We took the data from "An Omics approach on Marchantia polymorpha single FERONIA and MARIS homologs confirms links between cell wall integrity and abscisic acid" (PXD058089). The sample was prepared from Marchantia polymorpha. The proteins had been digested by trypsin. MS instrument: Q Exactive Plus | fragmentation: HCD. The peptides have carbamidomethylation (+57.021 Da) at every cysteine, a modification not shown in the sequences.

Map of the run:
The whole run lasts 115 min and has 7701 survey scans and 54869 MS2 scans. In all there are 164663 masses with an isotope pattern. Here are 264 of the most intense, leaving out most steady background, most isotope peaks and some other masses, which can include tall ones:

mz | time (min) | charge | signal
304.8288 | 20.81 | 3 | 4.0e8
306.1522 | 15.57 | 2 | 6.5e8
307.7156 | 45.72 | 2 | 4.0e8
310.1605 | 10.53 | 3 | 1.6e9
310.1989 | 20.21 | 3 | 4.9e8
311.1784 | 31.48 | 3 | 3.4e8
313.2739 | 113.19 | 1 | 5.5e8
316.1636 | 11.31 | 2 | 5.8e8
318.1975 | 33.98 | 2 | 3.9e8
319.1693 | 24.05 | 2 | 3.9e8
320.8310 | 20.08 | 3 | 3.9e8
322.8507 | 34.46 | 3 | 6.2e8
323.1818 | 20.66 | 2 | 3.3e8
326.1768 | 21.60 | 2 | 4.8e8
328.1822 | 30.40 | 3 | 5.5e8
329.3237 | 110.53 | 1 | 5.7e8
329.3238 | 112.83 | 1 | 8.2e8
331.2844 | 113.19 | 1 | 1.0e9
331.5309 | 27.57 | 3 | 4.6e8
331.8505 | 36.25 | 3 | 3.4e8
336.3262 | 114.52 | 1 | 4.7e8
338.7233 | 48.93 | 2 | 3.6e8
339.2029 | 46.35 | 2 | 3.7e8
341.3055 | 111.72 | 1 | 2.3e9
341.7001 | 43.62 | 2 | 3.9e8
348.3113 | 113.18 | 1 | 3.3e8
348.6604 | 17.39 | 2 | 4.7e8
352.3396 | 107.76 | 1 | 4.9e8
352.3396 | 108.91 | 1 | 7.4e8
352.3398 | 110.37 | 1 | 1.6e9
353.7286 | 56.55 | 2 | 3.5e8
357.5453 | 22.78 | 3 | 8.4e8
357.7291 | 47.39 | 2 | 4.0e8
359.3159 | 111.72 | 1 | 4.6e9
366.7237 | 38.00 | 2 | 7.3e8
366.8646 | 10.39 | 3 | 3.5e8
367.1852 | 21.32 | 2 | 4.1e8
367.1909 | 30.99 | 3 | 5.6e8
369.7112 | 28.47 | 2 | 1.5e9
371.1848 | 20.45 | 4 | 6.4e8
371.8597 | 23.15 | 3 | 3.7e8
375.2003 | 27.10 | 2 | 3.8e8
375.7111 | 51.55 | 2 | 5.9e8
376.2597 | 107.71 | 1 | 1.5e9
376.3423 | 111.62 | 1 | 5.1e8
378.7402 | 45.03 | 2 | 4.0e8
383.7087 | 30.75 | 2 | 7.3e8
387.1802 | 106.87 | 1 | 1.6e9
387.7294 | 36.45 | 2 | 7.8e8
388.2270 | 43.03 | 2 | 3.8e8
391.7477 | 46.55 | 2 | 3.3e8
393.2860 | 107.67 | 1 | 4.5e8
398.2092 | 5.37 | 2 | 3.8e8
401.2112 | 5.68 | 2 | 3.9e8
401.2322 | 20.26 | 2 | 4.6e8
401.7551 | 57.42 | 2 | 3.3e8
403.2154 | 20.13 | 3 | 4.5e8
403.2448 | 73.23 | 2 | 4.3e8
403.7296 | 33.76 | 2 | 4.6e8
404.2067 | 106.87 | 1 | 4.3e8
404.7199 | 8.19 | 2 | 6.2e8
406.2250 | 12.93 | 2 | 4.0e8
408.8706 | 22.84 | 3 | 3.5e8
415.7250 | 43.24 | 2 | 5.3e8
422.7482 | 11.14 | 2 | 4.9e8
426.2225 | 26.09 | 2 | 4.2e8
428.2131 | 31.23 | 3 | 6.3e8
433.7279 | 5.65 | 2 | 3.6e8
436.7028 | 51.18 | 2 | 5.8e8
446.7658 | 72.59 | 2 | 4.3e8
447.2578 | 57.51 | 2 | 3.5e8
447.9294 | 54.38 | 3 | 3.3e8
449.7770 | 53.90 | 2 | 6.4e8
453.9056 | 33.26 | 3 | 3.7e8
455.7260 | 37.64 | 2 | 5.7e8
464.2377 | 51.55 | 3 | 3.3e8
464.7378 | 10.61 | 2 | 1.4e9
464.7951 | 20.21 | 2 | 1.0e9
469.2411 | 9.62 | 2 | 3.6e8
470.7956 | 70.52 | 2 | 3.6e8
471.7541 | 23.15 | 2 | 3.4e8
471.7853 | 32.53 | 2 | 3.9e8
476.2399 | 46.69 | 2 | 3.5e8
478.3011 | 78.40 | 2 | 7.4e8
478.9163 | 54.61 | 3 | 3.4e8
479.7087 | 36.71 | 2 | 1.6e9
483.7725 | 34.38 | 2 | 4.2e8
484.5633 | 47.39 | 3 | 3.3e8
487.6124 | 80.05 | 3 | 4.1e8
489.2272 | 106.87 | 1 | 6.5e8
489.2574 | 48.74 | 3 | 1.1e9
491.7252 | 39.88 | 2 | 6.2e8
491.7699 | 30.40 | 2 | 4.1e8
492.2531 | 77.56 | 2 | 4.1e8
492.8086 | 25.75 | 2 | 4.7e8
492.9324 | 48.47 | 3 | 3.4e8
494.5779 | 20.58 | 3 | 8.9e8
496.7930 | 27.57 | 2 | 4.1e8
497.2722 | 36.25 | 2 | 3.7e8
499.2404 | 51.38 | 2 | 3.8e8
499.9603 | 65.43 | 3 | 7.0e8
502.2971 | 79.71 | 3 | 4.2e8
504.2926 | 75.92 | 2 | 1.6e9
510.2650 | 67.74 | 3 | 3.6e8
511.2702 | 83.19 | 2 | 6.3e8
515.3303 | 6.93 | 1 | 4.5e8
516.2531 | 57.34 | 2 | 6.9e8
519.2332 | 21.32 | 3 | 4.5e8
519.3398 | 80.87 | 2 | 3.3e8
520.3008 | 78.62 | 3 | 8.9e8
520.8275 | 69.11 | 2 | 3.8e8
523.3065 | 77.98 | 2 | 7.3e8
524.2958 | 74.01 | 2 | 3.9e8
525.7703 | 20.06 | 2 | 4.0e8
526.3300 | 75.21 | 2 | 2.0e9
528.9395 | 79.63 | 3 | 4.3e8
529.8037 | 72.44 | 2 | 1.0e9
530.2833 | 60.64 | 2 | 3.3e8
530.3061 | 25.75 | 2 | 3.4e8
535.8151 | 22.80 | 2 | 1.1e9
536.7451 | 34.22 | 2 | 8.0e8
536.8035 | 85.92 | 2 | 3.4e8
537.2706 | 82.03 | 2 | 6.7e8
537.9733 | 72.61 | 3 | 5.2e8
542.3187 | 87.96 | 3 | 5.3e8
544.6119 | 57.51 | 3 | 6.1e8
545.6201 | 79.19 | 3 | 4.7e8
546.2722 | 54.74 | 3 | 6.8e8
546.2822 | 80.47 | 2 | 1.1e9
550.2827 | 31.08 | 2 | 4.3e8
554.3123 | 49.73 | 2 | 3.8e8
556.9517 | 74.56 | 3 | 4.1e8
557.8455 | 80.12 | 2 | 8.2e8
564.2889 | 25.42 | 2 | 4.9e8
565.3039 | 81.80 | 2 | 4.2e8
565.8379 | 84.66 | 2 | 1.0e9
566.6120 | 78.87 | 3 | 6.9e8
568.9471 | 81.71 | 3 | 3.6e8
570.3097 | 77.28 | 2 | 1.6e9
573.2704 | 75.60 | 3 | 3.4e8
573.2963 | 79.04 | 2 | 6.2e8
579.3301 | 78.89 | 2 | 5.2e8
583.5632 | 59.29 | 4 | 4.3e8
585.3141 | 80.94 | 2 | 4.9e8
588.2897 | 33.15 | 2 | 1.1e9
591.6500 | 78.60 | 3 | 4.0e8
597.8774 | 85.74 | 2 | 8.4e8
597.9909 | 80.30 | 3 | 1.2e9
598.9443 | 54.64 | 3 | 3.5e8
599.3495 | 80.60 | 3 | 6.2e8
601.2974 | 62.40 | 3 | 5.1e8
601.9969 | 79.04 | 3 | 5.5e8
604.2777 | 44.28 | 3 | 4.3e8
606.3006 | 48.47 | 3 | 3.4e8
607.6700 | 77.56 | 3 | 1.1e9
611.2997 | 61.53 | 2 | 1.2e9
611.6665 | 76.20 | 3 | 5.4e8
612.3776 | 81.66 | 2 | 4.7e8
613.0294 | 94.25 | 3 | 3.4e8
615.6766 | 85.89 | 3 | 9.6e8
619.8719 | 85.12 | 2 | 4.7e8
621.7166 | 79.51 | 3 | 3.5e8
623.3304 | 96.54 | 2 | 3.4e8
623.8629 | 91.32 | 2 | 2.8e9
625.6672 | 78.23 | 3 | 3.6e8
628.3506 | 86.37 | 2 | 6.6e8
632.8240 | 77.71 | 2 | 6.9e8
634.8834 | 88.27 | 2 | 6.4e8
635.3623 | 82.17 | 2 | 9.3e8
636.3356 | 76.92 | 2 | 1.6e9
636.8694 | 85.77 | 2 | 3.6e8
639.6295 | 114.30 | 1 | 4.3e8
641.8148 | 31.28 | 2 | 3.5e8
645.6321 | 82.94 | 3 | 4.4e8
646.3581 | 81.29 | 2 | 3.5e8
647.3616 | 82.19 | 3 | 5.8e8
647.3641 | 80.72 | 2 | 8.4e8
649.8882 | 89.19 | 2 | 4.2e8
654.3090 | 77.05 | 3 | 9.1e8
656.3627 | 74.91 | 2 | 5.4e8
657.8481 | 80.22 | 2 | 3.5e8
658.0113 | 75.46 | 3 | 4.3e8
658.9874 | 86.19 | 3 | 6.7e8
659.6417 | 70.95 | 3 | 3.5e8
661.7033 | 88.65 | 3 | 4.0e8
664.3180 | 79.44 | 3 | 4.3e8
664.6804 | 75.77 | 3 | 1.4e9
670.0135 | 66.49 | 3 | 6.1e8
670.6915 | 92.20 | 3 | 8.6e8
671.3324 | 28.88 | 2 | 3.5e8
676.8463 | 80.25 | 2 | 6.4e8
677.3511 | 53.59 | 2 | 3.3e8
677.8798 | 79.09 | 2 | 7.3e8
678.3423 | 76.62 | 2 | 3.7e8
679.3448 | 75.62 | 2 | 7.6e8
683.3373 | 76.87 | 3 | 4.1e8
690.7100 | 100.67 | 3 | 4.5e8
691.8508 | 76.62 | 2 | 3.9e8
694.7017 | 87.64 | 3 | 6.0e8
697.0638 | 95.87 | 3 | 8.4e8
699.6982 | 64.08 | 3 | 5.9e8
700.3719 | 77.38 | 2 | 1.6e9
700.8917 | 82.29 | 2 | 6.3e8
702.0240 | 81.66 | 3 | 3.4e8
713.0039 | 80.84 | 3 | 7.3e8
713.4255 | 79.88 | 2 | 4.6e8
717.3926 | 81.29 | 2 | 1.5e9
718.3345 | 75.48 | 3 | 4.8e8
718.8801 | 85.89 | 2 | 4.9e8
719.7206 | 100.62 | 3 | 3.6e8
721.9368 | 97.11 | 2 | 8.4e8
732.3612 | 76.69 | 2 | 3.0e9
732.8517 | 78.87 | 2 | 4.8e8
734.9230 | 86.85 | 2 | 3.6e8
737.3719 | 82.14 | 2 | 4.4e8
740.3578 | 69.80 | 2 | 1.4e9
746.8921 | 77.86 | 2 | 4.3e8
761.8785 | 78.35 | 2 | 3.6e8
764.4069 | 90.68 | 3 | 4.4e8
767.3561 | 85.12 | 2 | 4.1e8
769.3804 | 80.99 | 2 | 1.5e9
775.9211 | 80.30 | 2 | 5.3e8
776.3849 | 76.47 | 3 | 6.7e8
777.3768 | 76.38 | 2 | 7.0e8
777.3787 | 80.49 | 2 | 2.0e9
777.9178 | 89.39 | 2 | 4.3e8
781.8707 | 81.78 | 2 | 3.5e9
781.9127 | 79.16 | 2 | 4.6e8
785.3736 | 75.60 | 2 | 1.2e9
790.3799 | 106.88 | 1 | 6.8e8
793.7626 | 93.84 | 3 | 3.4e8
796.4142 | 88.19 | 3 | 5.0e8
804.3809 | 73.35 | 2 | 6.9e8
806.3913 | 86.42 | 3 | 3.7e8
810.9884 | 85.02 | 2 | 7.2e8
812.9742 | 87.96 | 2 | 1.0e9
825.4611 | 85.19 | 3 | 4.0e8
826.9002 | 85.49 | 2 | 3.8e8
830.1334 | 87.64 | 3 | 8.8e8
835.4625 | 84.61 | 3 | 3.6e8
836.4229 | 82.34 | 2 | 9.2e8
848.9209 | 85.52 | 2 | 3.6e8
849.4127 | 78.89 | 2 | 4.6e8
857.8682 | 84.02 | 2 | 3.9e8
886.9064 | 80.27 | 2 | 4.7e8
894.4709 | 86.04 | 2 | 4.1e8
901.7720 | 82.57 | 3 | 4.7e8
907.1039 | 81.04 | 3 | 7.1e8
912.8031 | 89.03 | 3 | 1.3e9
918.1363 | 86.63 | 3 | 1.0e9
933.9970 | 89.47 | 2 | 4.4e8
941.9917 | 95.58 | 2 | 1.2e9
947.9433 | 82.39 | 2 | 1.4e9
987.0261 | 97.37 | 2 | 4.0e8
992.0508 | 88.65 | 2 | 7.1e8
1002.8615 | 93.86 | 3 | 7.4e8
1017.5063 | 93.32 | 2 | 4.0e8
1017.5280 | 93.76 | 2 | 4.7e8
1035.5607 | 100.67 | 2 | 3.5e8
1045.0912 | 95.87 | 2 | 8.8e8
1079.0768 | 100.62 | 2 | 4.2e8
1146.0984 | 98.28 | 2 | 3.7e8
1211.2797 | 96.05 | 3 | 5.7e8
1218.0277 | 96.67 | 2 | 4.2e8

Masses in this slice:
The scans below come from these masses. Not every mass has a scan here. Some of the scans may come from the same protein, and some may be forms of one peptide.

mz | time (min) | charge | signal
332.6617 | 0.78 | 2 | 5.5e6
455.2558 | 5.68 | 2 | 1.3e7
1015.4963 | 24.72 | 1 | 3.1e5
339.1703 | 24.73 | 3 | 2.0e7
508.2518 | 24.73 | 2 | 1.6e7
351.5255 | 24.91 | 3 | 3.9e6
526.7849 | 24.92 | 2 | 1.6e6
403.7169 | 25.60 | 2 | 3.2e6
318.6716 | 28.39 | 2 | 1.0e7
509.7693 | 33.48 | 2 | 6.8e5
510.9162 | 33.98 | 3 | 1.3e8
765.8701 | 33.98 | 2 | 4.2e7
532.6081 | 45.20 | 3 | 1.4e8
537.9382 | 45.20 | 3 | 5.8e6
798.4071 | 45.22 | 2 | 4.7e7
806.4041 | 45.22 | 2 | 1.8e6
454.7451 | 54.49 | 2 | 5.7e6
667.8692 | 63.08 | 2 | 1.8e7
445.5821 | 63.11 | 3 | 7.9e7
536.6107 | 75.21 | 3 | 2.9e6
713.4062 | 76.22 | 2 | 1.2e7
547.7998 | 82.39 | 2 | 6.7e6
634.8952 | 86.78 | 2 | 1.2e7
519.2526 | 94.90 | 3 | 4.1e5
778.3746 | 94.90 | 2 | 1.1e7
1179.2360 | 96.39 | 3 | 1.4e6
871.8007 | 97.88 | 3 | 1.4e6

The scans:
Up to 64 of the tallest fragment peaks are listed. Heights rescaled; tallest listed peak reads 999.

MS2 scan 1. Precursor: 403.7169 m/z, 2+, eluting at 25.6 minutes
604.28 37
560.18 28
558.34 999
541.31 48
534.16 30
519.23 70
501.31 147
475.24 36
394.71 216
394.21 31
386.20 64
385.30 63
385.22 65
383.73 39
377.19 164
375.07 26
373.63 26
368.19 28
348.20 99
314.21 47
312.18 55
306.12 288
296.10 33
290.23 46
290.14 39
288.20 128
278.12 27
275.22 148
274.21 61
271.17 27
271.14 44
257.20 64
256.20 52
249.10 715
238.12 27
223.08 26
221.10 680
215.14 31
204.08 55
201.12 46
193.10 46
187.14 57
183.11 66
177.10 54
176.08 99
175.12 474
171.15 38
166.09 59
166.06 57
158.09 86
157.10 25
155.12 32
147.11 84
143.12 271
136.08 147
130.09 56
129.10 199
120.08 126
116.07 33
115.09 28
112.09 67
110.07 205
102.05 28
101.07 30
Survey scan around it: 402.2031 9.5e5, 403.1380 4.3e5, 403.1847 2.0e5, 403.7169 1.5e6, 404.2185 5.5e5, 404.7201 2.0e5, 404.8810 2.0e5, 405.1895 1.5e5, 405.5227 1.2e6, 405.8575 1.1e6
Ions assigned: -
Potential peptides: not identified

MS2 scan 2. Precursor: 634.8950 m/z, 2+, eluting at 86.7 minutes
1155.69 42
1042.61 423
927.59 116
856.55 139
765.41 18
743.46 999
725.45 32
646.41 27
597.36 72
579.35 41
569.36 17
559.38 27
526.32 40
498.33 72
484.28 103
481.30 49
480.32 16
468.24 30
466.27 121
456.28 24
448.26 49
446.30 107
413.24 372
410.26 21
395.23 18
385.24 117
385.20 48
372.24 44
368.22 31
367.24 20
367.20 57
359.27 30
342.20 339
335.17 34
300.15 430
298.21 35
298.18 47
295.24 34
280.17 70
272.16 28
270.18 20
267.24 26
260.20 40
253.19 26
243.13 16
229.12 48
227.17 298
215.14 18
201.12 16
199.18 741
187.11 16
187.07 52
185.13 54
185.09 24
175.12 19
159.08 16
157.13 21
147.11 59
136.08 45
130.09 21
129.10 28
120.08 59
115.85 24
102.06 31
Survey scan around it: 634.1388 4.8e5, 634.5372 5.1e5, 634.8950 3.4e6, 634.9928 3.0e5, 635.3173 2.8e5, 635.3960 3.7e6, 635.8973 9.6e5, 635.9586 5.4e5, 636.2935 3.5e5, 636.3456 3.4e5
Ions assigned: 147.11 = y1 +K | 260.20 = y2 +I | 359.27 = y3 +V | 446.30 = y4 +S | 559.38 = y5 +I | 646.41 = y6 +S | 743.46 = y7 +P | 372.24 = y7^2 | 856.55 = y8 +L | 927.59 = y9 +A | 1042.61 = y10 +D | 1155.69 = y11 +L | 227.17 = b2 +LL | 342.20 = b3 +D | 413.24 = b4 +A | 526.32 = b5 +L | 129.10 = y1-H2O | 130.09 = y1-NH3 | 725.45 = y7-H2O | 395.23 = b4-H2O | 199.18 = a2 | 385.24 = a4 | 498.33 = a5 | 157.13 = internal AL-CO | 159.08 = internal DA-CO | 185.09 = internal PS | 185.13 = internal AL | 187.07 = internal DA | 187.11 = internal SV | 201.12 = internal SI | 229.12 = internal LD | 280.17 = internal LPS-H2O | 298.18 = internal LPS | 300.15 = internal LDA | 385.20 = internal PSIS | 484.28 = internal PSISV | 597.36 = internal PSISVI
Potential peptides:
- LLDALPSISVIK | 0.99
From: EF-hand domain-containing protein (AXG93_4461s1300, A0A176WRB5)

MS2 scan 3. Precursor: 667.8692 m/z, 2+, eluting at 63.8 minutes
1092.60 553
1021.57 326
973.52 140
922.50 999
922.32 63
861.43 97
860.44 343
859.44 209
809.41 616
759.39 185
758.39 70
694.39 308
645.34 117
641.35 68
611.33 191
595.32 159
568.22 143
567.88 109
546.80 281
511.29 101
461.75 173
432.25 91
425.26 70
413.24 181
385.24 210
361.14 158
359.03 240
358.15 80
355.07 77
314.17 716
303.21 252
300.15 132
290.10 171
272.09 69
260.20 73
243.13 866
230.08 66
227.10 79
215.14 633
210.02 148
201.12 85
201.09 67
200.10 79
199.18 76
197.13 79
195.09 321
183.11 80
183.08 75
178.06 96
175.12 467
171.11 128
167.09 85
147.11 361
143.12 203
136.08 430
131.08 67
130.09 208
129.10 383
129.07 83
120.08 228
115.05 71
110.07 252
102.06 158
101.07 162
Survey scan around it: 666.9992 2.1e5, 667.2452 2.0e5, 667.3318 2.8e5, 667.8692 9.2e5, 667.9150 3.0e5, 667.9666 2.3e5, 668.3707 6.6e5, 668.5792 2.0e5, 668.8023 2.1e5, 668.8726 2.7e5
Ions assigned: 175.12 = y1 +R | 303.21 = y2 +K | 432.25 = y3 +E | 595.32 = y4 +Y | 694.39 = y5 +V | 809.41 = y6 +D | 922.50 = y7 +L | 461.75 = y7^2 | 1021.57 = y8 +V | 511.29 = y8^2 | 1092.60 = y9 +A | 546.80 = y9^2 | 611.33 = y10^2 +E | 243.13 = b2 +LE | 314.17 = b3 +A | 413.24 = b4 +V | 641.35 = b6 +LD | 215.14 = a2 | 385.24 = a4 | 143.12 = internal AV-CO | 171.11 = internal AV | 183.08 = internal EA-H2O | 201.09 = internal EA | 300.15 = internal EAV | 102.06 = imm. E | 136.08 = imm. Y
Potential peptides:
- LEAVLDVYEKR | 0.99
From: glutathione transferase (AXG93_412s1020, A0A176VP93)

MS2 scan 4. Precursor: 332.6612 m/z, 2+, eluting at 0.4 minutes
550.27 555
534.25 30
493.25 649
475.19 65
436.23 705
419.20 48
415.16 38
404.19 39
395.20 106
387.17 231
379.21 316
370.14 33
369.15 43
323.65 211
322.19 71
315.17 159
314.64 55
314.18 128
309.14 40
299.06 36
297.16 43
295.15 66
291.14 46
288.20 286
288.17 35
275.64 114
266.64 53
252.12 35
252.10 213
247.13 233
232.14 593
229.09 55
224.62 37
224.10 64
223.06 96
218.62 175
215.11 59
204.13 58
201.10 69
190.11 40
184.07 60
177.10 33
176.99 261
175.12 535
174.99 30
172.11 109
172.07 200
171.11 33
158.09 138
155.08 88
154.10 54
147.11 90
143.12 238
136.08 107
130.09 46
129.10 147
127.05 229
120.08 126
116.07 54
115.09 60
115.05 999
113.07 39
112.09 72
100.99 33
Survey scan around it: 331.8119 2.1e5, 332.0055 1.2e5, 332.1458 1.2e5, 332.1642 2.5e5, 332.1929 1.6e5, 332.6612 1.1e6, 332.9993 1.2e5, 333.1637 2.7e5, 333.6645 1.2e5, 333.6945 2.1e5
Ions assigned: 175.12 = y1 +R | 322.19 = y2 +F | 379.21 = y3 +G | 436.23 = y4 +G | 218.62 = y4^2 | 493.25 = y5 +G | 247.13 = y5^2 | 550.27 = y6 +G | 275.64 = y6^2 | 115.05 = b2 +GG | 172.07 = b3 +G | 229.09 = b4 +G | 158.09 = y1-NH3 | 419.20 = y4-NH3 | 201.10 = a4 | 323.65 = prec-H2O^2 | 112.09 = imm. R-NH3 | 120.08 = imm. F
Potential peptides:
- GGGGGGFR | 0.99
From: Keratin, type II cytoskeletal 2 epidermal (KRT2, P35908, Homo sapiens) (or a close relative), a common contaminant

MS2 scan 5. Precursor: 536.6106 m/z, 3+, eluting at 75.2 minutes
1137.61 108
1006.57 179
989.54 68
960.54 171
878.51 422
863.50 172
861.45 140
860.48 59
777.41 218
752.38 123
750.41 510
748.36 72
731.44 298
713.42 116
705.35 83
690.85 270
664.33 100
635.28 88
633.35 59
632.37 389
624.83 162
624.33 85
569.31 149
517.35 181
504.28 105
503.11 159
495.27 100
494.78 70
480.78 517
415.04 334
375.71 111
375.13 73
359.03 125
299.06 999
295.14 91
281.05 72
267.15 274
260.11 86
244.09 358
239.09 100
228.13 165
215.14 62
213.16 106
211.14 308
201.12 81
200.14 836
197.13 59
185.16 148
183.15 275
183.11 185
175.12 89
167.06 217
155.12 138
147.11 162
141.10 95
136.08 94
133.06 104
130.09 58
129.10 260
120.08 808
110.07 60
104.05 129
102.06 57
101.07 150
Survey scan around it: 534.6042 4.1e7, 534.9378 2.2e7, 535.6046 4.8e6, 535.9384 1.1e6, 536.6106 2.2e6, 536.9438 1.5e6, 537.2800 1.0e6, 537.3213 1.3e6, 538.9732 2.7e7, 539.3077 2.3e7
Ions assigned: 147.11 = y1 +K | 517.35 = y4 +TLR | 632.37 = y5 +D | 731.44 = y6 +V | 878.51 = y7 +F | 1006.57 = y8 +Q | 1137.61 = y9 +M | 569.31 = y9^2 | 690.85 = y11^2 +DQ | 228.13 = b2 +NL | 129.10 = y1-H2O | 130.09 = y1-NH3 | 989.54 = y8-NH3 | 494.78 = y8-H2O^2 | 495.27 = y8-NH3^2 | 624.33 = y10-H2O^2 | 624.83 = y10-NH3^2 | 200.14 = a2 | 375.13 = internal DQM | 101.07 = imm. Q | 104.05 = imm. M | 120.08 = imm. F
Potential peptides:
- NLDQMQFVDTLRK | 0.99
From: EF-hand domain-containing protein (AXG93_4461s1300, A0A176WRB5)

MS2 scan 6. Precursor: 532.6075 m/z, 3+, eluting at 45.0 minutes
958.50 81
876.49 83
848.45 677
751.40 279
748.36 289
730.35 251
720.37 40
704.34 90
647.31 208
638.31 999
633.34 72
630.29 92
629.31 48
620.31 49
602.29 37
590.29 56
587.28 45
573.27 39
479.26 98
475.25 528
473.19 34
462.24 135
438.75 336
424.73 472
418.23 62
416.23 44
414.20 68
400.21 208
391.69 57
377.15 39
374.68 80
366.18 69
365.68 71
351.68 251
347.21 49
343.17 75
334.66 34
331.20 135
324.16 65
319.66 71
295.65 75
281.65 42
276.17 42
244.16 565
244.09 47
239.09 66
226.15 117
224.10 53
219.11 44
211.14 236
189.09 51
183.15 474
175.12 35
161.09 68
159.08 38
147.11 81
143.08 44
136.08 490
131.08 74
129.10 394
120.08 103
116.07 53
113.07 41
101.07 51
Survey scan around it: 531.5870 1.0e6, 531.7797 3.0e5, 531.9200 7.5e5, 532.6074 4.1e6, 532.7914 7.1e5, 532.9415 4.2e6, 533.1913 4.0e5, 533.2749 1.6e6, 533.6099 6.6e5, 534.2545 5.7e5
Ions assigned: 147.11 = y1 +K | 244.16 = y2 +P | 331.20 = y3 +S | 418.23 = y4 +S | 475.25 = y5 +G | 638.31 = y6 +Y | 319.66 = y6^2 | 751.40 = y7 +L | 848.45 = y8 +P | 424.73 = y8^2 | 276.17 = b2 +KF | 347.21 = b3 +A | 462.24 = b4 +D | 590.29 = b5 +Q | 295.65 = b5^2 | 647.31 = b6 +G | 324.16 = b6^2 | 748.36 = b7 +T | 374.68 = b7^2 | 958.50 = b9 +PL | 129.10 = y1-H2O | 226.15 = y2-H2O | 573.27 = b5-NH3 | 629.31 = b6-H2O | 630.29 = b6-NH3 | 730.35 = b7-H2O | 365.68 = b7-H2O^2 | 414.20 = b8-H2O^2 | 720.37 = a7 | 131.08 = internal GT-CO | 159.08 = internal GT | 183.15 = internal PL-CO | 211.14 = internal PL | 219.11 = internal FA | 244.09 = internal DQ | 101.07 = imm. Q | 120.08 = imm. F | 136.08 = imm. Y
Potential peptides:
- KFADQGTPLYGSSPK | 0.99
From: glutathione transferase (AXG93_412s1020, A0A176VP93)

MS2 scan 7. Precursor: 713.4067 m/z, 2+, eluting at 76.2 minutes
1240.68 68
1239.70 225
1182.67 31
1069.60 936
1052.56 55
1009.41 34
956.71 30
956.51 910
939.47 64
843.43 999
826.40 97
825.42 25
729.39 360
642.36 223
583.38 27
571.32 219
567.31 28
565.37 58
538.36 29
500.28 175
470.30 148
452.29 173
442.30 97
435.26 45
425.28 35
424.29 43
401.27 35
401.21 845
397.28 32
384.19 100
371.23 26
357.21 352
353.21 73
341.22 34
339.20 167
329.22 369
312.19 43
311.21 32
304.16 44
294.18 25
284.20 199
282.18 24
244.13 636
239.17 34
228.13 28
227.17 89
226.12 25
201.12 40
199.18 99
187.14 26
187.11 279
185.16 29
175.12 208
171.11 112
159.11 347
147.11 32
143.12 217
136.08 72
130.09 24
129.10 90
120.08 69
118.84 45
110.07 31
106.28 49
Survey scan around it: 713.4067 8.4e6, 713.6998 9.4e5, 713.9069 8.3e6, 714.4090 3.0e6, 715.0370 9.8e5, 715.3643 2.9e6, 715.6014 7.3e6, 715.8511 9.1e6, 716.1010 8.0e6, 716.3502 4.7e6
Ions assigned: 175.12 = y1 +R | 304.16 = y2 +E | 401.21 = y3 +P | 500.28 = y4 +V | 571.32 = y5 +A | 642.36 = y6 +A | 729.39 = y7 +S | 843.43 = y8 +N | 956.51 = y9 +L | 1069.60 = y10 +L | 1182.67 = y11 +I | 1239.70 = y12 +G | 187.11 = b2 +SV | 244.13 = b3 +G | 357.21 = b4 +I | 470.30 = b5 +L | 583.38 = b6 +L | 384.19 = y3-NH3 | 825.42 = y8-H2O | 826.40 = y8-NH3 | 1052.56 = y10-NH3 | 226.12 = b3-H2O | 339.20 = b4-H2O | 452.29 = b5-H2O | 565.37 = b6-H2O | 159.11 = a2 | 329.22 = a4 | 442.30 = a5 | 143.12 = internal GI-CO | 171.11 = internal GI | 199.18 = internal IL-CO | 227.17 = internal IL | 228.13 = internal LN | 284.20 = internal GIL | 341.22 = internal LLN | 397.28 = internal GILL
Potential peptides:
- SVGILLNSAAVPER | 0.99
From: Uncharacterized protein (AXG93_1299s1150, A0A176WQC0)

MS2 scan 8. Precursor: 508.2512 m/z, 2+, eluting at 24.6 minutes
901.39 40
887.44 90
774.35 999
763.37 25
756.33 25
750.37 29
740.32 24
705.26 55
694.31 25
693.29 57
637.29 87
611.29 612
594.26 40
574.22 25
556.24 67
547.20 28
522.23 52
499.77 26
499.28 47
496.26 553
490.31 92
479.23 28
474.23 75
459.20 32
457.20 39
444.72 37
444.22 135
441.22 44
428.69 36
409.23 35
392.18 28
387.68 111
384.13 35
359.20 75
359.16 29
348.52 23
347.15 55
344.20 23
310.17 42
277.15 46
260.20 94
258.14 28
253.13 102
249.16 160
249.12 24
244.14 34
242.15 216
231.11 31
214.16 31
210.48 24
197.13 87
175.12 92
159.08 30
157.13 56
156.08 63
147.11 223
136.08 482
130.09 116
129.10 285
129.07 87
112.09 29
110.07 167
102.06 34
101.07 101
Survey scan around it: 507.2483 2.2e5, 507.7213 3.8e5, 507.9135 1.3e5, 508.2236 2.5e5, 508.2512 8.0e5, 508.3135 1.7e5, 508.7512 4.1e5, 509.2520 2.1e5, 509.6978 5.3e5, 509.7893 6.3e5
Ions assigned: 156.08 = y1 +H | 253.13 = y2 +P | 409.23 = y3 +R | 496.26 = y4 +S | 611.29 = y5 +D | 774.35 = y6 +Y | 387.68 = y6^2 | 887.44 = y7 +I | 444.22 = y7^2 | 129.07 = b2 +GA | 242.15 = b3 +I | 763.37 = b7 | 594.26 = y5-NH3 | 756.33 = y6-H2O | 101.07 = a2 | 214.16 = a3 | 244.14 = internal SR | 249.16 = internal IY-CO | 277.15 = internal IY | 359.16 = internal DSR | 392.18 = internal IYD | 522.23 = internal YDSR | 110.07 = imm. H | 112.09 = imm. R-NH3 | 136.08 = imm. Y
Potential peptides:
- GAIYDSRPH | 0.99
From: glutathione transferase (AXG93_412s1020, A0A176VP93)

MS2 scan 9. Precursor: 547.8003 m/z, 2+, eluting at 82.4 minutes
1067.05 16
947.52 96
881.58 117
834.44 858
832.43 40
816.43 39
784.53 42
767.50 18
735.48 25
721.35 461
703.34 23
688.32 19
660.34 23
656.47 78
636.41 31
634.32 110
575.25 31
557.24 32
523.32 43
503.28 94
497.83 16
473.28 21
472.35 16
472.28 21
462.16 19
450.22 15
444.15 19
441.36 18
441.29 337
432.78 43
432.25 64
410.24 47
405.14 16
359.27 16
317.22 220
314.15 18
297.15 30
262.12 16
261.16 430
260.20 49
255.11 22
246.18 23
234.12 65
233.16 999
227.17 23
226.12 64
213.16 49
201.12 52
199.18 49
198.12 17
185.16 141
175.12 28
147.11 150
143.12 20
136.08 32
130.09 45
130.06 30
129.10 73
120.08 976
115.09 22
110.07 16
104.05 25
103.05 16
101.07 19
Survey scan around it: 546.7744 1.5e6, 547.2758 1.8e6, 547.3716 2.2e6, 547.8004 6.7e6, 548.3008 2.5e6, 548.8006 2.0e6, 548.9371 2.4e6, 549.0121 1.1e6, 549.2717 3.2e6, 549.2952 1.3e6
Ions assigned: 147.11 = y1 +K | 260.20 = y2 +L | 317.22 = y3 +G | 432.25 = y4 +D | 503.28 = y5 +A | 634.32 = y6 +M | 721.35 = y7 +S | 834.44 = y8 +L | 947.52 = y9 +L | 261.16 = b2 +FL | 129.10 = y1-H2O | 130.09 = y1-NH3 | 703.34 = y7-H2O | 816.43 = y8-H2O | 233.16 = a2 | 199.18 = internal LL-CO | 201.12 = internal LS | 227.17 = internal LL | 405.14 = internal SMAD | 104.05 = imm. M | 120.08 = imm. F
Potential peptides:
- FLLSMADGLK | 0.99
From: EF-hand domain-containing protein (AXG93_4461s1300, A0A176WRB5)

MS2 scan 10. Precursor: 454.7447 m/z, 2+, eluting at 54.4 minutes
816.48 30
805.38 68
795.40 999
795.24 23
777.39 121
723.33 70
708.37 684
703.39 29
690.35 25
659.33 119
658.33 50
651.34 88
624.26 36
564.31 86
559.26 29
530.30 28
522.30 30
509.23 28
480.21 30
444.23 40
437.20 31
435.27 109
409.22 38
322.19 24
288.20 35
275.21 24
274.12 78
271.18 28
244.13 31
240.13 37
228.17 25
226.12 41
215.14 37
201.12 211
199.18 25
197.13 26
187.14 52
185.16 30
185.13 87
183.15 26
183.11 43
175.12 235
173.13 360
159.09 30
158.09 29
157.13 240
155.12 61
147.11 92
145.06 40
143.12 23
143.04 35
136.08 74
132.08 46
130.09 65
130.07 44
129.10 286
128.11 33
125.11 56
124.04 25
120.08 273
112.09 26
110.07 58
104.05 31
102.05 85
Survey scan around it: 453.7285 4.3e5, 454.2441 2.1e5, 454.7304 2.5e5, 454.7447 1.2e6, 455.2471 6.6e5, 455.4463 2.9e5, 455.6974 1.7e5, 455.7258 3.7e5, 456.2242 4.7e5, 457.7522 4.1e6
Ions assigned: 175.12 = y1 +R | 288.20 = y2 +L | 435.27 = y3 +F | 564.31 = y4 +E | 651.34 = y5 +S | 708.37 = y6 +G | 795.40 = y7 +S | 201.12 = b2 +LS | 158.09 = y1-NH3 | 271.18 = y2-NH3 | 690.35 = y6-H2O | 777.39 = y7-H2O | 183.11 = b2-H2O | 240.13 = b3-H2O | 173.13 = a2 | 145.06 = internal SG | 102.05 = imm. E | 112.09 = imm. R-NH3 | 120.08 = imm. F
Potential peptides:
- LSGSEFLR | 0.99
From: Uncharacterized protein (AXG93_1299s1150, A0A176WQC0)

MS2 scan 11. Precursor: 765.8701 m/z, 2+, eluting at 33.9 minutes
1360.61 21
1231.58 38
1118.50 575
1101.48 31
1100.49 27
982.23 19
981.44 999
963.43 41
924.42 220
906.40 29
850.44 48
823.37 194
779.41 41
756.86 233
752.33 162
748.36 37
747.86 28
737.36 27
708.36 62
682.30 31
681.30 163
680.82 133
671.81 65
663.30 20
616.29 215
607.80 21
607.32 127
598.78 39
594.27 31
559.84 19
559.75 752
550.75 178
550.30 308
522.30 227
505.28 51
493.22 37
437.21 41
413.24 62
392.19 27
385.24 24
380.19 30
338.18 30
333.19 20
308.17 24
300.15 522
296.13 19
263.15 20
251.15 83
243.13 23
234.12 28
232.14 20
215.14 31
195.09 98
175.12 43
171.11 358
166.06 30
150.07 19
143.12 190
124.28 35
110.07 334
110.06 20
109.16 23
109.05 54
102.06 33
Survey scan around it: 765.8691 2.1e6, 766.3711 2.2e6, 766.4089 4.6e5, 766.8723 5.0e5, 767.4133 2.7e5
Ions assigned: 175.12 = y1 +R | 232.14 = y2 +G | 333.19 = y3 +T | 493.22 = y4 +C | 594.27 = y5 +T | 681.30 = y6 +S | 752.33 = y7 +A | 823.37 = y8 +A | 924.42 = y9 +T | 981.44 = y10 +G | 1118.50 = y11 +H | 559.75 = y11^2 | 1231.58 = y12 +I | 616.29 = y12^2 | 680.82 = y13^2 +E | 737.36 = y14^2 +I | 171.11 = b2 +GI | 300.15 = b3 +E | 413.24 = b4 +I | 550.30 = b5 +H | 607.32 = b6 +G | 708.36 = b7 +T | 779.41 = b8 +A | 850.44 = b9 +A | 906.40 = y9-H2O | 963.43 = y10-H2O | 1100.49 = y11-H2O | 1101.48 = y11-NH3 | 550.75 = y11-H2O^2 | 671.81 = y13-H2O^2 | 143.12 = a2 | 385.24 = a4 | 522.30 = a5 | 756.86 = prec-H2O^2 | 195.09 = internal HG | 215.14 = internal IE-CO | 243.13 = internal IE | 251.15 = internal IH | 296.13 = internal HGT | 308.17 = internal IHG | 380.19 = internal EIH | 437.21 = internal EIHG | 102.06 = imm. E | 110.07 = imm. H
Potential peptides:
- GIEIHGTAASTCTGR | 0.99
From: glutathione transferase (AXG93_412s1020, A0A176VP93)

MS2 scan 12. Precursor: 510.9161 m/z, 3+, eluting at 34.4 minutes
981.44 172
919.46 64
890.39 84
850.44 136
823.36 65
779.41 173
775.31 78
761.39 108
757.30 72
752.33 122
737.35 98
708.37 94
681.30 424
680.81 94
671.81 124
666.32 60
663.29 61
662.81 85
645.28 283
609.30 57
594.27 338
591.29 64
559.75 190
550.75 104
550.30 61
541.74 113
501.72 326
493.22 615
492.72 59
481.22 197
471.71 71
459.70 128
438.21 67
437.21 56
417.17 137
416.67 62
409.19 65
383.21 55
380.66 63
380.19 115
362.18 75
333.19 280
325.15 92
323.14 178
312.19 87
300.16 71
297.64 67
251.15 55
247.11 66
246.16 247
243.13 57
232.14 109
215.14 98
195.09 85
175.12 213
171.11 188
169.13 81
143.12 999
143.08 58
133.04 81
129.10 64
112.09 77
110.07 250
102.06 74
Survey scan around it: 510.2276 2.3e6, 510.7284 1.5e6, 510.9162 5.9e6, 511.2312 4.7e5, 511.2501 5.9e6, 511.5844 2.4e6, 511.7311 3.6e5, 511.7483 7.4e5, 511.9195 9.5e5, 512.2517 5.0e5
Same neutral mass as scan 11, at another charge and at about the same time. Recurring here: scan 11's y5, y6, y7, y8, y10, y11^2, y13^2 and y14^2.
Ions assigned: 175.12 = y1 +R | 232.14 = y2 +G | 333.19 = y3 +T | 493.22 = y4 +C | 247.11 = y4^2 | 594.27 = y5 +T | 297.64 = y5^2 | 681.30 = y6 +S | 752.33 = y7 +A | 823.36 = y8 +A | 981.44 = y10 +GT | 559.75 = y11^2 +H | 680.81 = y13^2 +EI | 737.35 = y14^2 +I | 171.11 = b2 +GI | 300.16 = b3 +E | 550.30 = b5 +IH | 708.37 = b7 +GT | 779.41 = b8 +A | 850.44 = b9 +A | 663.29 = y6-H2O | 550.75 = y11-H2O^2 | 671.81 = y13-H2O^2 | 761.39 = b8-H2O | 919.46 = b10-H2O | 143.12 = a2 | 143.08 = internal AA | 195.09 = internal HG | 215.14 = internal IE-CO | 243.13 = internal IE | 251.15 = internal IH | 362.18 = internal EIH-H2O | 380.19 = internal EIH | 102.06 = imm. E | 110.07 = imm. H | 112.09 = imm. R-NH3 | 133.04 = imm. C(cam)
Potential peptides:
- GIEIHGTAASTCTGR | 0.99
From: glutathione transferase (AXG93_412s1020, A0A176VP93)

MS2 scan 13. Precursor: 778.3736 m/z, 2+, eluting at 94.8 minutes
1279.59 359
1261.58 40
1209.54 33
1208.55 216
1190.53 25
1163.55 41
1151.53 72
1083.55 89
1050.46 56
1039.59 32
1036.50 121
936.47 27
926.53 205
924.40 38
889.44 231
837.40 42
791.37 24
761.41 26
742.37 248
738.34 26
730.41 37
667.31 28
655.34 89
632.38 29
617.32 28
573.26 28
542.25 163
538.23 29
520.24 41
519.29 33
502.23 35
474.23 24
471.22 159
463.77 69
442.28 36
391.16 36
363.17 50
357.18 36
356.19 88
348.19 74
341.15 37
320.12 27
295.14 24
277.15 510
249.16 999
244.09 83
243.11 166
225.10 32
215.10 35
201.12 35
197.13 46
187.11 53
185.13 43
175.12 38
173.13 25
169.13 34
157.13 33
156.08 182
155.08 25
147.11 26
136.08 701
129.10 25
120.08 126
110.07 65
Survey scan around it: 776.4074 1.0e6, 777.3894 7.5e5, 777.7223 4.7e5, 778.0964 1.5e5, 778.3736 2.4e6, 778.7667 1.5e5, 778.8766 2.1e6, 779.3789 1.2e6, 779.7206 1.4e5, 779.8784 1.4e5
Ions assigned: 156.08 = y1 +H | 243.11 = y2 +S | 356.19 = y3 +L | 471.22 = y4 +D | 542.25 = y5 +A | 655.34 = y6 +L | 742.37 = y7 +S | 889.44 = y8 +F | 1036.50 = y9 +F | 1151.53 = y10 +D | 1208.55 = y11 +G | 1279.59 = y12 +A | 277.15 = b2 +YL | 348.19 = b3 +A | 520.24 = b5 +GD | 225.10 = y2-H2O | 1261.58 = y12-H2O | 502.23 = b5-H2O | 249.16 = a2 | 157.13 = internal LA-CO | 173.13 = internal SL-CO | 185.13 = internal LA | 201.12 = internal SL | 244.09 = internal AGD | 295.14 = internal FF | 320.12 = internal GDF | 357.18 = internal LAGD | 391.16 = internal AGDF | 110.07 = imm. H | 120.08 = imm. F | 136.08 = imm. Y
Potential peptides:
- YLAGDFFSLADLSH | 0.99
From: glutathione transferase (AXG93_412s1020, A0A176VP93)

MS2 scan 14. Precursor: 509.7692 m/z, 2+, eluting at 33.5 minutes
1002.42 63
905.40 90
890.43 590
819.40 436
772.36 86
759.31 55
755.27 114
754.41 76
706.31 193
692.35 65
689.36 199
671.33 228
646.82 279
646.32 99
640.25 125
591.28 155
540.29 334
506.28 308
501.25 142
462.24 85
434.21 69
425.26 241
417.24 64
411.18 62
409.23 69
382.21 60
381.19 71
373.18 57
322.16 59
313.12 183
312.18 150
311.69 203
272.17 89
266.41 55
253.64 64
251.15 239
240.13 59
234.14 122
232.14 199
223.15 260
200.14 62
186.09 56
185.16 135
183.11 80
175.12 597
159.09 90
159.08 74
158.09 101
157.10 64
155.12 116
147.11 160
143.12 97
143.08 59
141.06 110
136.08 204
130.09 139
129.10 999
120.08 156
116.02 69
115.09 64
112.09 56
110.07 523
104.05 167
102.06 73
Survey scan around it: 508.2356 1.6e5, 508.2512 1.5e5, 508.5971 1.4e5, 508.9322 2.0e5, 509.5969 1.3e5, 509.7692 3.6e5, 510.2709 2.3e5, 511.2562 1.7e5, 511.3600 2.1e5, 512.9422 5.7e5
Ions assigned: 175.12 = y1 +R | 462.24 = y3 +TW | 591.28 = y4 +E | 706.31 = y5 +D | 819.40 = y6 +L | 890.43 = y7 +A | 200.14 = b2 +KA | 158.09 = y1-NH3 | 183.11 = b2-NH3 | 501.25 = prec-NH3^2 | 102.06 = imm. E | 112.09 = imm. R-NH3 | 159.09 = imm. W
Potential peptides:
- KALDETWR | 0.99
From: EF-hand domain-containing protein (AXG93_4461s1300, A0A176WRB5)
Probably co-isolated: HIGGCDDTMDLHR [z=3] - 251.15 = b2 | 312.18 = y2 | 425.26 = y3 | 540.29 = y4 | 640.25 = b6 | 671.33 = y5 | 755.27 = b7

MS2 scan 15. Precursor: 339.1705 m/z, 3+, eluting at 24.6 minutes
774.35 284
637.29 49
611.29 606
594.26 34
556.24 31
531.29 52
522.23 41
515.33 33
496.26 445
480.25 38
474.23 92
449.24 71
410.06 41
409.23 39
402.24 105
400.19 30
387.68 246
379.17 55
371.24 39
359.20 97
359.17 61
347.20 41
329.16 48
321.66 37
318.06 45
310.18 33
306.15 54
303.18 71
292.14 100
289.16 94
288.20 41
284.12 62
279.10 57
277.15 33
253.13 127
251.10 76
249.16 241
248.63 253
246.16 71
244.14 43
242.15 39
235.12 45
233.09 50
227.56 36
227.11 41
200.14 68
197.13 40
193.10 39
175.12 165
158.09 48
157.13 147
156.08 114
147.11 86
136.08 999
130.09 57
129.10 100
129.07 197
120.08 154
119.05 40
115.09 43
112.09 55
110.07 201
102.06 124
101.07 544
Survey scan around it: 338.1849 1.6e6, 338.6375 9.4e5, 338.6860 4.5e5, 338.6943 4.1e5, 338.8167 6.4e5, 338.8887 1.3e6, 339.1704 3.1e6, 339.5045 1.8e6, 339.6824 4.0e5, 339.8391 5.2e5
The same neutral mass as scan 8, at another charge and at about the same time. Recurring here: scan 8's b3, y1, y2, y3, y4, y5, y6 and y6^2.
Ions assigned: 156.08 = y1 +H | 253.13 = y2 +P | 409.23 = y3 +R | 496.26 = y4 +S | 248.63 = y4^2 | 611.29 = y5 +D | 306.15 = y5^2 | 774.35 = y6 +Y | 387.68 = y6^2 | 129.07 = b2 +GA | 242.15 = b3 +I | 235.12 = y2-H2O | 594.26 = y5-NH3 | 379.17 = y6-NH3^2 | 101.07 = a2 | 244.14 = internal SR | 249.16 = internal IY-CO | 251.10 = internal YD-CO | 277.15 = internal IY | 279.10 = internal YD | 359.17 = internal DSR | 522.23 = internal YDSR | 110.07 = imm. H | 112.09 = imm. R-NH3 | 136.08 = imm. Y
Potential peptides:
- GAIYDSRPH | 0.99
From: glutathione transferase (AXG93_412s1020, A0A176VP93)

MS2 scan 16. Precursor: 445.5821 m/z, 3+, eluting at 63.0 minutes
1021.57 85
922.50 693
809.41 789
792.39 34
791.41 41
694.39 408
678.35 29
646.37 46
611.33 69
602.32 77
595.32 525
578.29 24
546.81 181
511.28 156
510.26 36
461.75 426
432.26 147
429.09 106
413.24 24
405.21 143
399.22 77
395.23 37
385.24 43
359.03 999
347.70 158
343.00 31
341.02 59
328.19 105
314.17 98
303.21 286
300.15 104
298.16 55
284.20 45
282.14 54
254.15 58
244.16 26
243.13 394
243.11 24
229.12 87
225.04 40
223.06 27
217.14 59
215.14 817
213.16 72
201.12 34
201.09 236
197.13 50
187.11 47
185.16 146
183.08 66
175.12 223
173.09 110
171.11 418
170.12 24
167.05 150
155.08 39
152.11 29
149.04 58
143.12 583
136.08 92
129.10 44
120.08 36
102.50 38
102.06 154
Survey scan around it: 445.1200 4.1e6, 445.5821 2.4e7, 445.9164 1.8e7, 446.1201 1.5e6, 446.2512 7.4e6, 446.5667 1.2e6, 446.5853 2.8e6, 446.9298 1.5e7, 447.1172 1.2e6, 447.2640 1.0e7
Same neutral mass as scan 3, in a different charge state. The peaks in common include that scan's y5, y6, y7, y7^2, y8, y8^2, y9^2 and y10^2.
Ions assigned: 175.12 = y1 +R | 303.21 = y2 +K | 432.26 = y3 +E | 595.32 = y4 +Y | 298.16 = y4^2 | 694.39 = y5 +V | 347.70 = y5^2 | 809.41 = y6 +D | 405.21 = y6^2 | 922.50 = y7 +L | 461.75 = y7^2 | 1021.57 = y8 +V | 511.28 = y8^2 | 546.81 = y9^2 +A | 611.33 = y10^2 +E | 243.13 = b2 +LE | 314.17 = b3 +A | 413.24 = b4 +V | 578.29 = y4-NH3 | 792.39 = y6-NH3 | 602.32 = y10-H2O^2 | 395.23 = b4-H2O | 215.14 = a2 | 385.24 = a4 | 143.12 = internal AV-CO | 171.11 = internal AV | 173.09 = internal EA-CO | 183.08 = internal EA-H2O | 185.16 = internal VL-CO | 201.09 = internal EA | 201.12 = internal LD-CO | 213.16 = internal VL | 229.12 = internal LD | 282.14 = internal EAV-H2O | 284.20 = internal AVL | 300.15 = internal EAV | 328.19 = internal VLD | 399.22 = internal AVLD | 102.06 = imm. E | 136.08 = imm. Y
Potential peptides:
- LEAVLDVYEKR | 0.99
From: glutathione transferase (AXG93_412s1020, A0A176VP93)

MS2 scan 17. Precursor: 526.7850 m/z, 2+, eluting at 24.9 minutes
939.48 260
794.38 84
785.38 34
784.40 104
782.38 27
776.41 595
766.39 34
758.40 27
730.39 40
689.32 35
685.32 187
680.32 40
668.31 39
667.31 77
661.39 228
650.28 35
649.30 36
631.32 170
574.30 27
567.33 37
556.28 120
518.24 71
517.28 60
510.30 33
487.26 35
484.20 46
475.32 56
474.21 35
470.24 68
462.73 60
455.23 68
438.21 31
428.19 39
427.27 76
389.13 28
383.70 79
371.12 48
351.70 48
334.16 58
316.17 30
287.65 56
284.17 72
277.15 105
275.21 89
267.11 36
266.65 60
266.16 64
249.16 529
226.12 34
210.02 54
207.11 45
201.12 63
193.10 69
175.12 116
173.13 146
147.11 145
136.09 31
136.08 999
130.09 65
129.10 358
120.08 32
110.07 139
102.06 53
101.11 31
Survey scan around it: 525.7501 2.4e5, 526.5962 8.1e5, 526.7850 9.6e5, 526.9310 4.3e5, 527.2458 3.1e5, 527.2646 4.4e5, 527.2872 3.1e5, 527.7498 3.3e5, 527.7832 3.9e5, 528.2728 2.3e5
Ions assigned: 147.11 = y1 +K | 275.21 = y2 +K | 475.32 = y4 +SI | 661.39 = y6 +GE | 776.41 = y7 +D | 939.48 = y8 +Y | 470.24 = y8^2 | 277.15 = b2 +LY | 129.10 = y1-H2O | 130.09 = y1-NH3 | 758.40 = y7-H2O | 249.16 = a2 | 173.13 = internal SI-CO | 201.12 = internal SI | 389.13 = internal DGES | 101.11 = imm. K | 102.06 = imm. E | 136.08 = imm. Y
Potential peptides:
- LYDGESIKK | 0.99
From: EF-hand domain-containing protein (AXG93_4461s1300, A0A176WRB5)
Probably co-isolated: KNIAM(ox)GYVETGNHK [z=3] - 284.17 = y2 | 427.27 = b4 | 455.23 = y4 | 556.28 = y5 | 574.30 = b5 | 631.32 = b6 | 685.32 = y6 | 784.40 = y7

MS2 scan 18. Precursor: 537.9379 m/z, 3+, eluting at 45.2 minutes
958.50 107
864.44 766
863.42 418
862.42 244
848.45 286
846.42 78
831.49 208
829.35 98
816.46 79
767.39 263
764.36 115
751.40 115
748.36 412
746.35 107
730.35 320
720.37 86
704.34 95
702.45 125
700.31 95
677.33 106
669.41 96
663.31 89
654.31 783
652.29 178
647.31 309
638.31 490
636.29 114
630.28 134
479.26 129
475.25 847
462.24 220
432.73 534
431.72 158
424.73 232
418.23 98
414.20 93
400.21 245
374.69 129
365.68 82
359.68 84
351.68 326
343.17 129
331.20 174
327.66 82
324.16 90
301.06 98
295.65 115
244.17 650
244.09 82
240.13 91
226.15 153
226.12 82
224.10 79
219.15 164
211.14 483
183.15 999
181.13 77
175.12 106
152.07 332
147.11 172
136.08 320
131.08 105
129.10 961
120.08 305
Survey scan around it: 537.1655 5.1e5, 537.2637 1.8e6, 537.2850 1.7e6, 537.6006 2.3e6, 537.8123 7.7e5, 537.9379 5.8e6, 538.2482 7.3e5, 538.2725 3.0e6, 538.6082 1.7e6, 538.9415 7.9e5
Ions assigned: -
Potential peptides: unidentified

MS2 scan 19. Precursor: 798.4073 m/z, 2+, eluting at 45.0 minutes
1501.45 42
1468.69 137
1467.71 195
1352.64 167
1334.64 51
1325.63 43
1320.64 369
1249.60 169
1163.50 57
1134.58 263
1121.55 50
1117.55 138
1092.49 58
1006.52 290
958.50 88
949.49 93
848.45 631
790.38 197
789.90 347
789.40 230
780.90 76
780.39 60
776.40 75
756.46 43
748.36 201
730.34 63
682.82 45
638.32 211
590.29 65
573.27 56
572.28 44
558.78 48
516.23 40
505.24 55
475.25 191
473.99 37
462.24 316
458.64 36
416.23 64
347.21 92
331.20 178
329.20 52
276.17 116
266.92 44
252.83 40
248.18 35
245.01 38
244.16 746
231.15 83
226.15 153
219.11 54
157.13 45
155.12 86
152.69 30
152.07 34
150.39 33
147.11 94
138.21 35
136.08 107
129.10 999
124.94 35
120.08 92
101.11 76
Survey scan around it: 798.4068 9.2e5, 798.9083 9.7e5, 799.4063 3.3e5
Same neutral mass as scan 6, at another charge and at about the same time. Shared peaks include that scan's b7, b9, y1, y2, y3, y5, y6 and y8.
Ions assigned: 147.11 = y1 +K | 244.16 = y2 +P | 331.20 = y3 +S | 475.25 = y5 +GS | 638.32 = y6 +Y | 848.45 = y8 +PL | 949.49 = y9 +T | 1006.52 = y10 +G | 1134.58 = y11 +Q | 1249.60 = y12 +D | 1320.64 = y13 +A | 1467.71 = y14 +F | 276.17 = b2 +KF | 347.21 = b3 +A | 462.24 = b4 +D | 590.29 = b5 +Q | 748.36 = b7 +GT | 958.50 = b9 +PL | 1121.55 = b10 +Y | 1352.64 = b13 +GSS | 129.10 = y1-H2O | 226.15 = y2-H2O | 1117.55 = y11-NH3 | 558.78 = y11-H2O^2 | 329.20 = b3-H2O | 572.28 = b5-H2O | 573.27 = b5-NH3 | 730.34 = b7-H2O | 1334.64 = b13-H2O | 101.11 = a1 | 248.18 = a2 | 789.40 = prec-H2O^2 | 789.90 = prec-NH3^2 | 219.11 = internal FA | 120.08 = imm. F | 136.08 = imm. Y
Potential peptides:
- KFADQGTPLYGSSPK | 0.99
From: glutathione transferase (AXG93_412s1020, A0A176VP93)

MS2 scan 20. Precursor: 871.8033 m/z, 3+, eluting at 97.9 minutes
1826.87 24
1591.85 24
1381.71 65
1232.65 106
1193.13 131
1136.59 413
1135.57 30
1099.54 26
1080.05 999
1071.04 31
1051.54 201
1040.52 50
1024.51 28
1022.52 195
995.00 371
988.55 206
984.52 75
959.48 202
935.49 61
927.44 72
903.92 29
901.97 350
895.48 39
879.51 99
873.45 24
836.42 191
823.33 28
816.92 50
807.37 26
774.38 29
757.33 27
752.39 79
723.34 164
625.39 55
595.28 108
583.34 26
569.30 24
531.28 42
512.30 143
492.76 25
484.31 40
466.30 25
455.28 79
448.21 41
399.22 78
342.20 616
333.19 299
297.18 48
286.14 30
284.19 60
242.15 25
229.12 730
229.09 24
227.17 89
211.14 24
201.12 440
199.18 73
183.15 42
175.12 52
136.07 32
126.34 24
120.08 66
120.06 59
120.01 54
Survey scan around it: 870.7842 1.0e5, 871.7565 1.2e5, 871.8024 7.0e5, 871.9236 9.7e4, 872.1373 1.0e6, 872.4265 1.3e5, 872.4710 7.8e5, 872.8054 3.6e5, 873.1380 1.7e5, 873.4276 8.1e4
Ions assigned: 175.12 = y1 +R | 333.19 = y3 +GT | 448.21 = y4 +D | 595.28 = y5 +F | 723.34 = y6 +Q | 836.42 = y7 +I | 935.49 = y8 +V | 1022.52 = y9 +S | 1232.65 = y11 +PI | 752.39 = y13^2 +RD | 816.92 = y14^2 +E | 873.45 = y15^2 +L | 901.97 = y16^2 +G | 959.48 = y17^2 +D | 995.00 = y18^2 +A | 1051.54 = y19^2 +L | 1080.05 = y20^2 +G | 1136.59 = y21^2 +L | 1193.13 = y22^2 +L | 229.12 = b2 +DI | 342.20 = b3 +L | 455.28 = b4 +L | 512.30 = b5 +G | 625.39 = b6 +L | 1381.71 = b13 | 1591.85 = b15 +PI | 1071.04 = y20-H2O^2 | 201.12 = a2 | 484.31 = a5 | 183.15 = internal PI-CO | 199.18 = internal IL-CO | 211.14 = internal PI | 227.17 = internal IL | 242.15 = internal IQ | 284.19 = internal LLG | 286.14 = internal DGL | 120.08 = imm. F
Potential peptides:
- DILLGLADGLERDPISVIQFDGTR | 0.99
From: EF-hand domain-containing protein (AXG93_4461s1300, A0A176WRB5)

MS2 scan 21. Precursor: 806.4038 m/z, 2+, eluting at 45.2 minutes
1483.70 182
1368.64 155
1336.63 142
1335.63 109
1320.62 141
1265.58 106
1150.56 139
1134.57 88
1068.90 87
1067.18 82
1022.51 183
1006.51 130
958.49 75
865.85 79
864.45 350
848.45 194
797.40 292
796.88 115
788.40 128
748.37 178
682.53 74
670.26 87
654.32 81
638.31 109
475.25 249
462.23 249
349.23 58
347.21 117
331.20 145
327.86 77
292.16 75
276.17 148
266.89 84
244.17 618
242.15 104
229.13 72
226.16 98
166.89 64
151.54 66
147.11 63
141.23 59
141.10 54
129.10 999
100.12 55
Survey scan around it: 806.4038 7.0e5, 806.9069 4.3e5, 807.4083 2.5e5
Against scan 6, the neutral mass is about 15.99 Da heavier. Recurring here: scan 6's b3, b4, b7, y1, y2, y3, y5 and y6. Shifted by that mass: that scan's y8 to 864.45.
Ions assigned: 147.11 = y1 +K | 244.17 = y2 +P | 331.20 = y3 +S | 475.25 = y5 +GS | 638.31 = y6 +Y | 864.45 = y8 +P(ox)L | 1022.51 = y10 +GT | 1150.56 = y11 +Q | 1265.58 = y12 +D | 1336.63 = y13 +A | 1483.70 = y14 +F | 276.17 = b2 +KF | 347.21 = b3 +A | 462.23 = b4 +D | 748.37 = b7 +QGT | 1368.64 = b13 | 129.10 = y1-H2O | 226.16 = y2-H2O | 797.40 = prec-H2O^2
Potential peptides:
- KFADQGTP(ox)LYGSSPK | 0.65
From: glutathione transferase (AXG93_412s1020, A0A176VP93), if the peptide is right

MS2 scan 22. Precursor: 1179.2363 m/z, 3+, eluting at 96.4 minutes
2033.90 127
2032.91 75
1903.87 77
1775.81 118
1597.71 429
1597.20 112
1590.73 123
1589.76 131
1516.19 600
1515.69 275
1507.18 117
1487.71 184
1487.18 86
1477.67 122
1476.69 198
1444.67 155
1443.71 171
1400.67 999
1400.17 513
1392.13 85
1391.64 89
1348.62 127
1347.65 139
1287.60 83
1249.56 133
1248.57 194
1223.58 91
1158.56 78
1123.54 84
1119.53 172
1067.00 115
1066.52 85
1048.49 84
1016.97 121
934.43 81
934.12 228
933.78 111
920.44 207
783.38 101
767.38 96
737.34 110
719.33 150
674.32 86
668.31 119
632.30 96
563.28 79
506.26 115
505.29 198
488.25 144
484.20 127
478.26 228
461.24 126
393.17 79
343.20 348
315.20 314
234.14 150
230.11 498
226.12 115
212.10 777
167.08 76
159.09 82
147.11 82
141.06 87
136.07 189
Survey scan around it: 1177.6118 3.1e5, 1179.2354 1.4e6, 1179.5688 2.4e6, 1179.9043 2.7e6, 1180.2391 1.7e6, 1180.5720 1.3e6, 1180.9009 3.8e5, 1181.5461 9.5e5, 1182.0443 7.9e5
Ions assigned: 147.11 = y1 +K | 234.14 = y2 +S | 505.29 = y5 +SAI | 783.38 = y7 +YD | 920.44 = y8 +H | 1048.49 = y9 +Q | 1119.53 = y10 +A | 1248.57 = y11 +E | 1347.65 = y12 +V | 674.32 = y12^2 | 1476.69 = y13 +E | 1589.76 = y14 +L | 1775.81 = y15 +W | 1903.87 = y16 +Q | 2032.91 = y17 +E | 1016.97 = y17^2 | 1066.52 = y18^2 +V | 1158.56 = y20^2 +AL | 1287.60 = y22^2 +EE | 1400.17 = y24^2 +PQ | 1443.71 = y25^2 +S | 1487.18 = y26^2 +S | 1515.69 = y27^2 +G | 230.11 = b3 +GTA | 343.20 = b4 +L | 506.26 = b5 +Y | 563.28 = b6 +G | 737.34 = b8 +SS | 1516.19 = b27^2 | 1391.64 = y24-NH3^2 | 141.06 = b2-H2O | 212.10 = b3-H2O | 488.25 = b5-H2O | 632.30 = b7-H2O | 719.33 = b8-H2O | 1507.18 = b27-H2O^2 | 315.20 = a4 | 478.26 = a5 | 226.12 = internal PQ | 484.20 = internal PQEE | 136.07 = imm. Y | 159.09 = imm. W | 1400.67 = y24^2 M+1 | 2033.90 = y17 M+1
Potential peptides:
- GTALYGSSPQEEALVEQWLEVEAQHYDSAISK | 0.99
From: a variant or close relative of glutathione transferase (AXG93_412s1020, A0A176VP93)

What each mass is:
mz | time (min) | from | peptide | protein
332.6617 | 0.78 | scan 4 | GGGGGGFR | KRT2 of Homo sapiens (or a close relative), a contaminant
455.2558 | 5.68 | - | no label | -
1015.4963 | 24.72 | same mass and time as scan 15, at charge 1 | GAIYDSRPH | glutathione transferase (A0A176VP93)
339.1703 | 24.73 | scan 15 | GAIYDSRPH | glutathione transferase (A0A176VP93)
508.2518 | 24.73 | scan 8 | GAIYDSRPH | glutathione transferase (A0A176VP93)
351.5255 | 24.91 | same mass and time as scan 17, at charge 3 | LYDGESIKK | EF-hand domain-containing protein (A0A176WRB5)
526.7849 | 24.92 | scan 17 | LYDGESIKK | EF-hand domain-containing protein (A0A176WRB5)
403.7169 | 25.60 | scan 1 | no label | -
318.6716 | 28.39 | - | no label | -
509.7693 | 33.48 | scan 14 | KALDETWR | EF-hand domain-containing protein (A0A176WRB5)
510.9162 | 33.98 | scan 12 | GIEIHGTAASTCTGR | glutathione transferase (A0A176VP93)
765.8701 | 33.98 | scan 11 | GIEIHGTAASTCTGR | glutathione transferase (A0A176VP93)
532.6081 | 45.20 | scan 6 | KFADQGTPLYGSSPK | glutathione transferase (A0A176VP93)
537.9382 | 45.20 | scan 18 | no label | -
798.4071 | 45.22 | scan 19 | KFADQGTPLYGSSPK | glutathione transferase (A0A176VP93)
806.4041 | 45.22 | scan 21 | KFADQGTP(ox)LYGSSPK (uncertain) | glutathione transferase (A0A176VP93), if the peptide is right
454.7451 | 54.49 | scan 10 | LSGSEFLR | Uncharacterized protein (A0A176WQC0)
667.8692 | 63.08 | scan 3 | LEAVLDVYEKR | glutathione transferase (A0A176VP93)
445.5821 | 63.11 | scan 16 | LEAVLDVYEKR | glutathione transferase (A0A176VP93)
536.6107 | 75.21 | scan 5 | NLDQMQFVDTLRK | EF-hand domain-containing protein (A0A176WRB5)
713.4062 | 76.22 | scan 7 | SVGILLNSAAVPER | Uncharacterized protein (A0A176WQC0)
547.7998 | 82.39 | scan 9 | FLLSMADGLK | EF-hand domain-containing protein (A0A176WRB5)
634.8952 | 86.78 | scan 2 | LLDALPSISVIK | EF-hand domain-containing protein (A0A176WRB5)
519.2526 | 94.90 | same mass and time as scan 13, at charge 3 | YLAGDFFSLADLSH | glutathione transferase (A0A176VP93)
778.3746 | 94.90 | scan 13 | YLAGDFFSLADLSH | glutathione transferase (A0A176VP93)
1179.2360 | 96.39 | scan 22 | GTALYGSSPQEEALVEQWLEVEAQHYDSAISK | a variant or close relative of glutathione transferase (A0A176VP93)
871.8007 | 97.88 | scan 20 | DILLGLADGLERDPISVIQFDGTR | EF-hand domain-containing protein (A0A176WRB5)

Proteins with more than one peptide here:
- Scans 2, 5, 9, 14, 17 and 20: 6 peptides of EF-hand domain-containing protein (AXG93_4461s1300, A0A176WRB5). These scans cover residues 95-118, 152-163, 191-213, 225-233 and 243-250 of its 341 residues.
- Scans 3, 6, 8, 11, 12, 13, 15, 16, 19 and 22: 6 peptides of glutathione transferase (AXG93_412s1020, A0A176VP93) or of its close relatives. Scan 21 may belong here too.
- Scans 7 and 10: 2 peptides of Uncharacterized protein (AXG93_1299s1150, A0A176WQC0). These scans cover residues 63-70 and 414-427 of its 504 residues.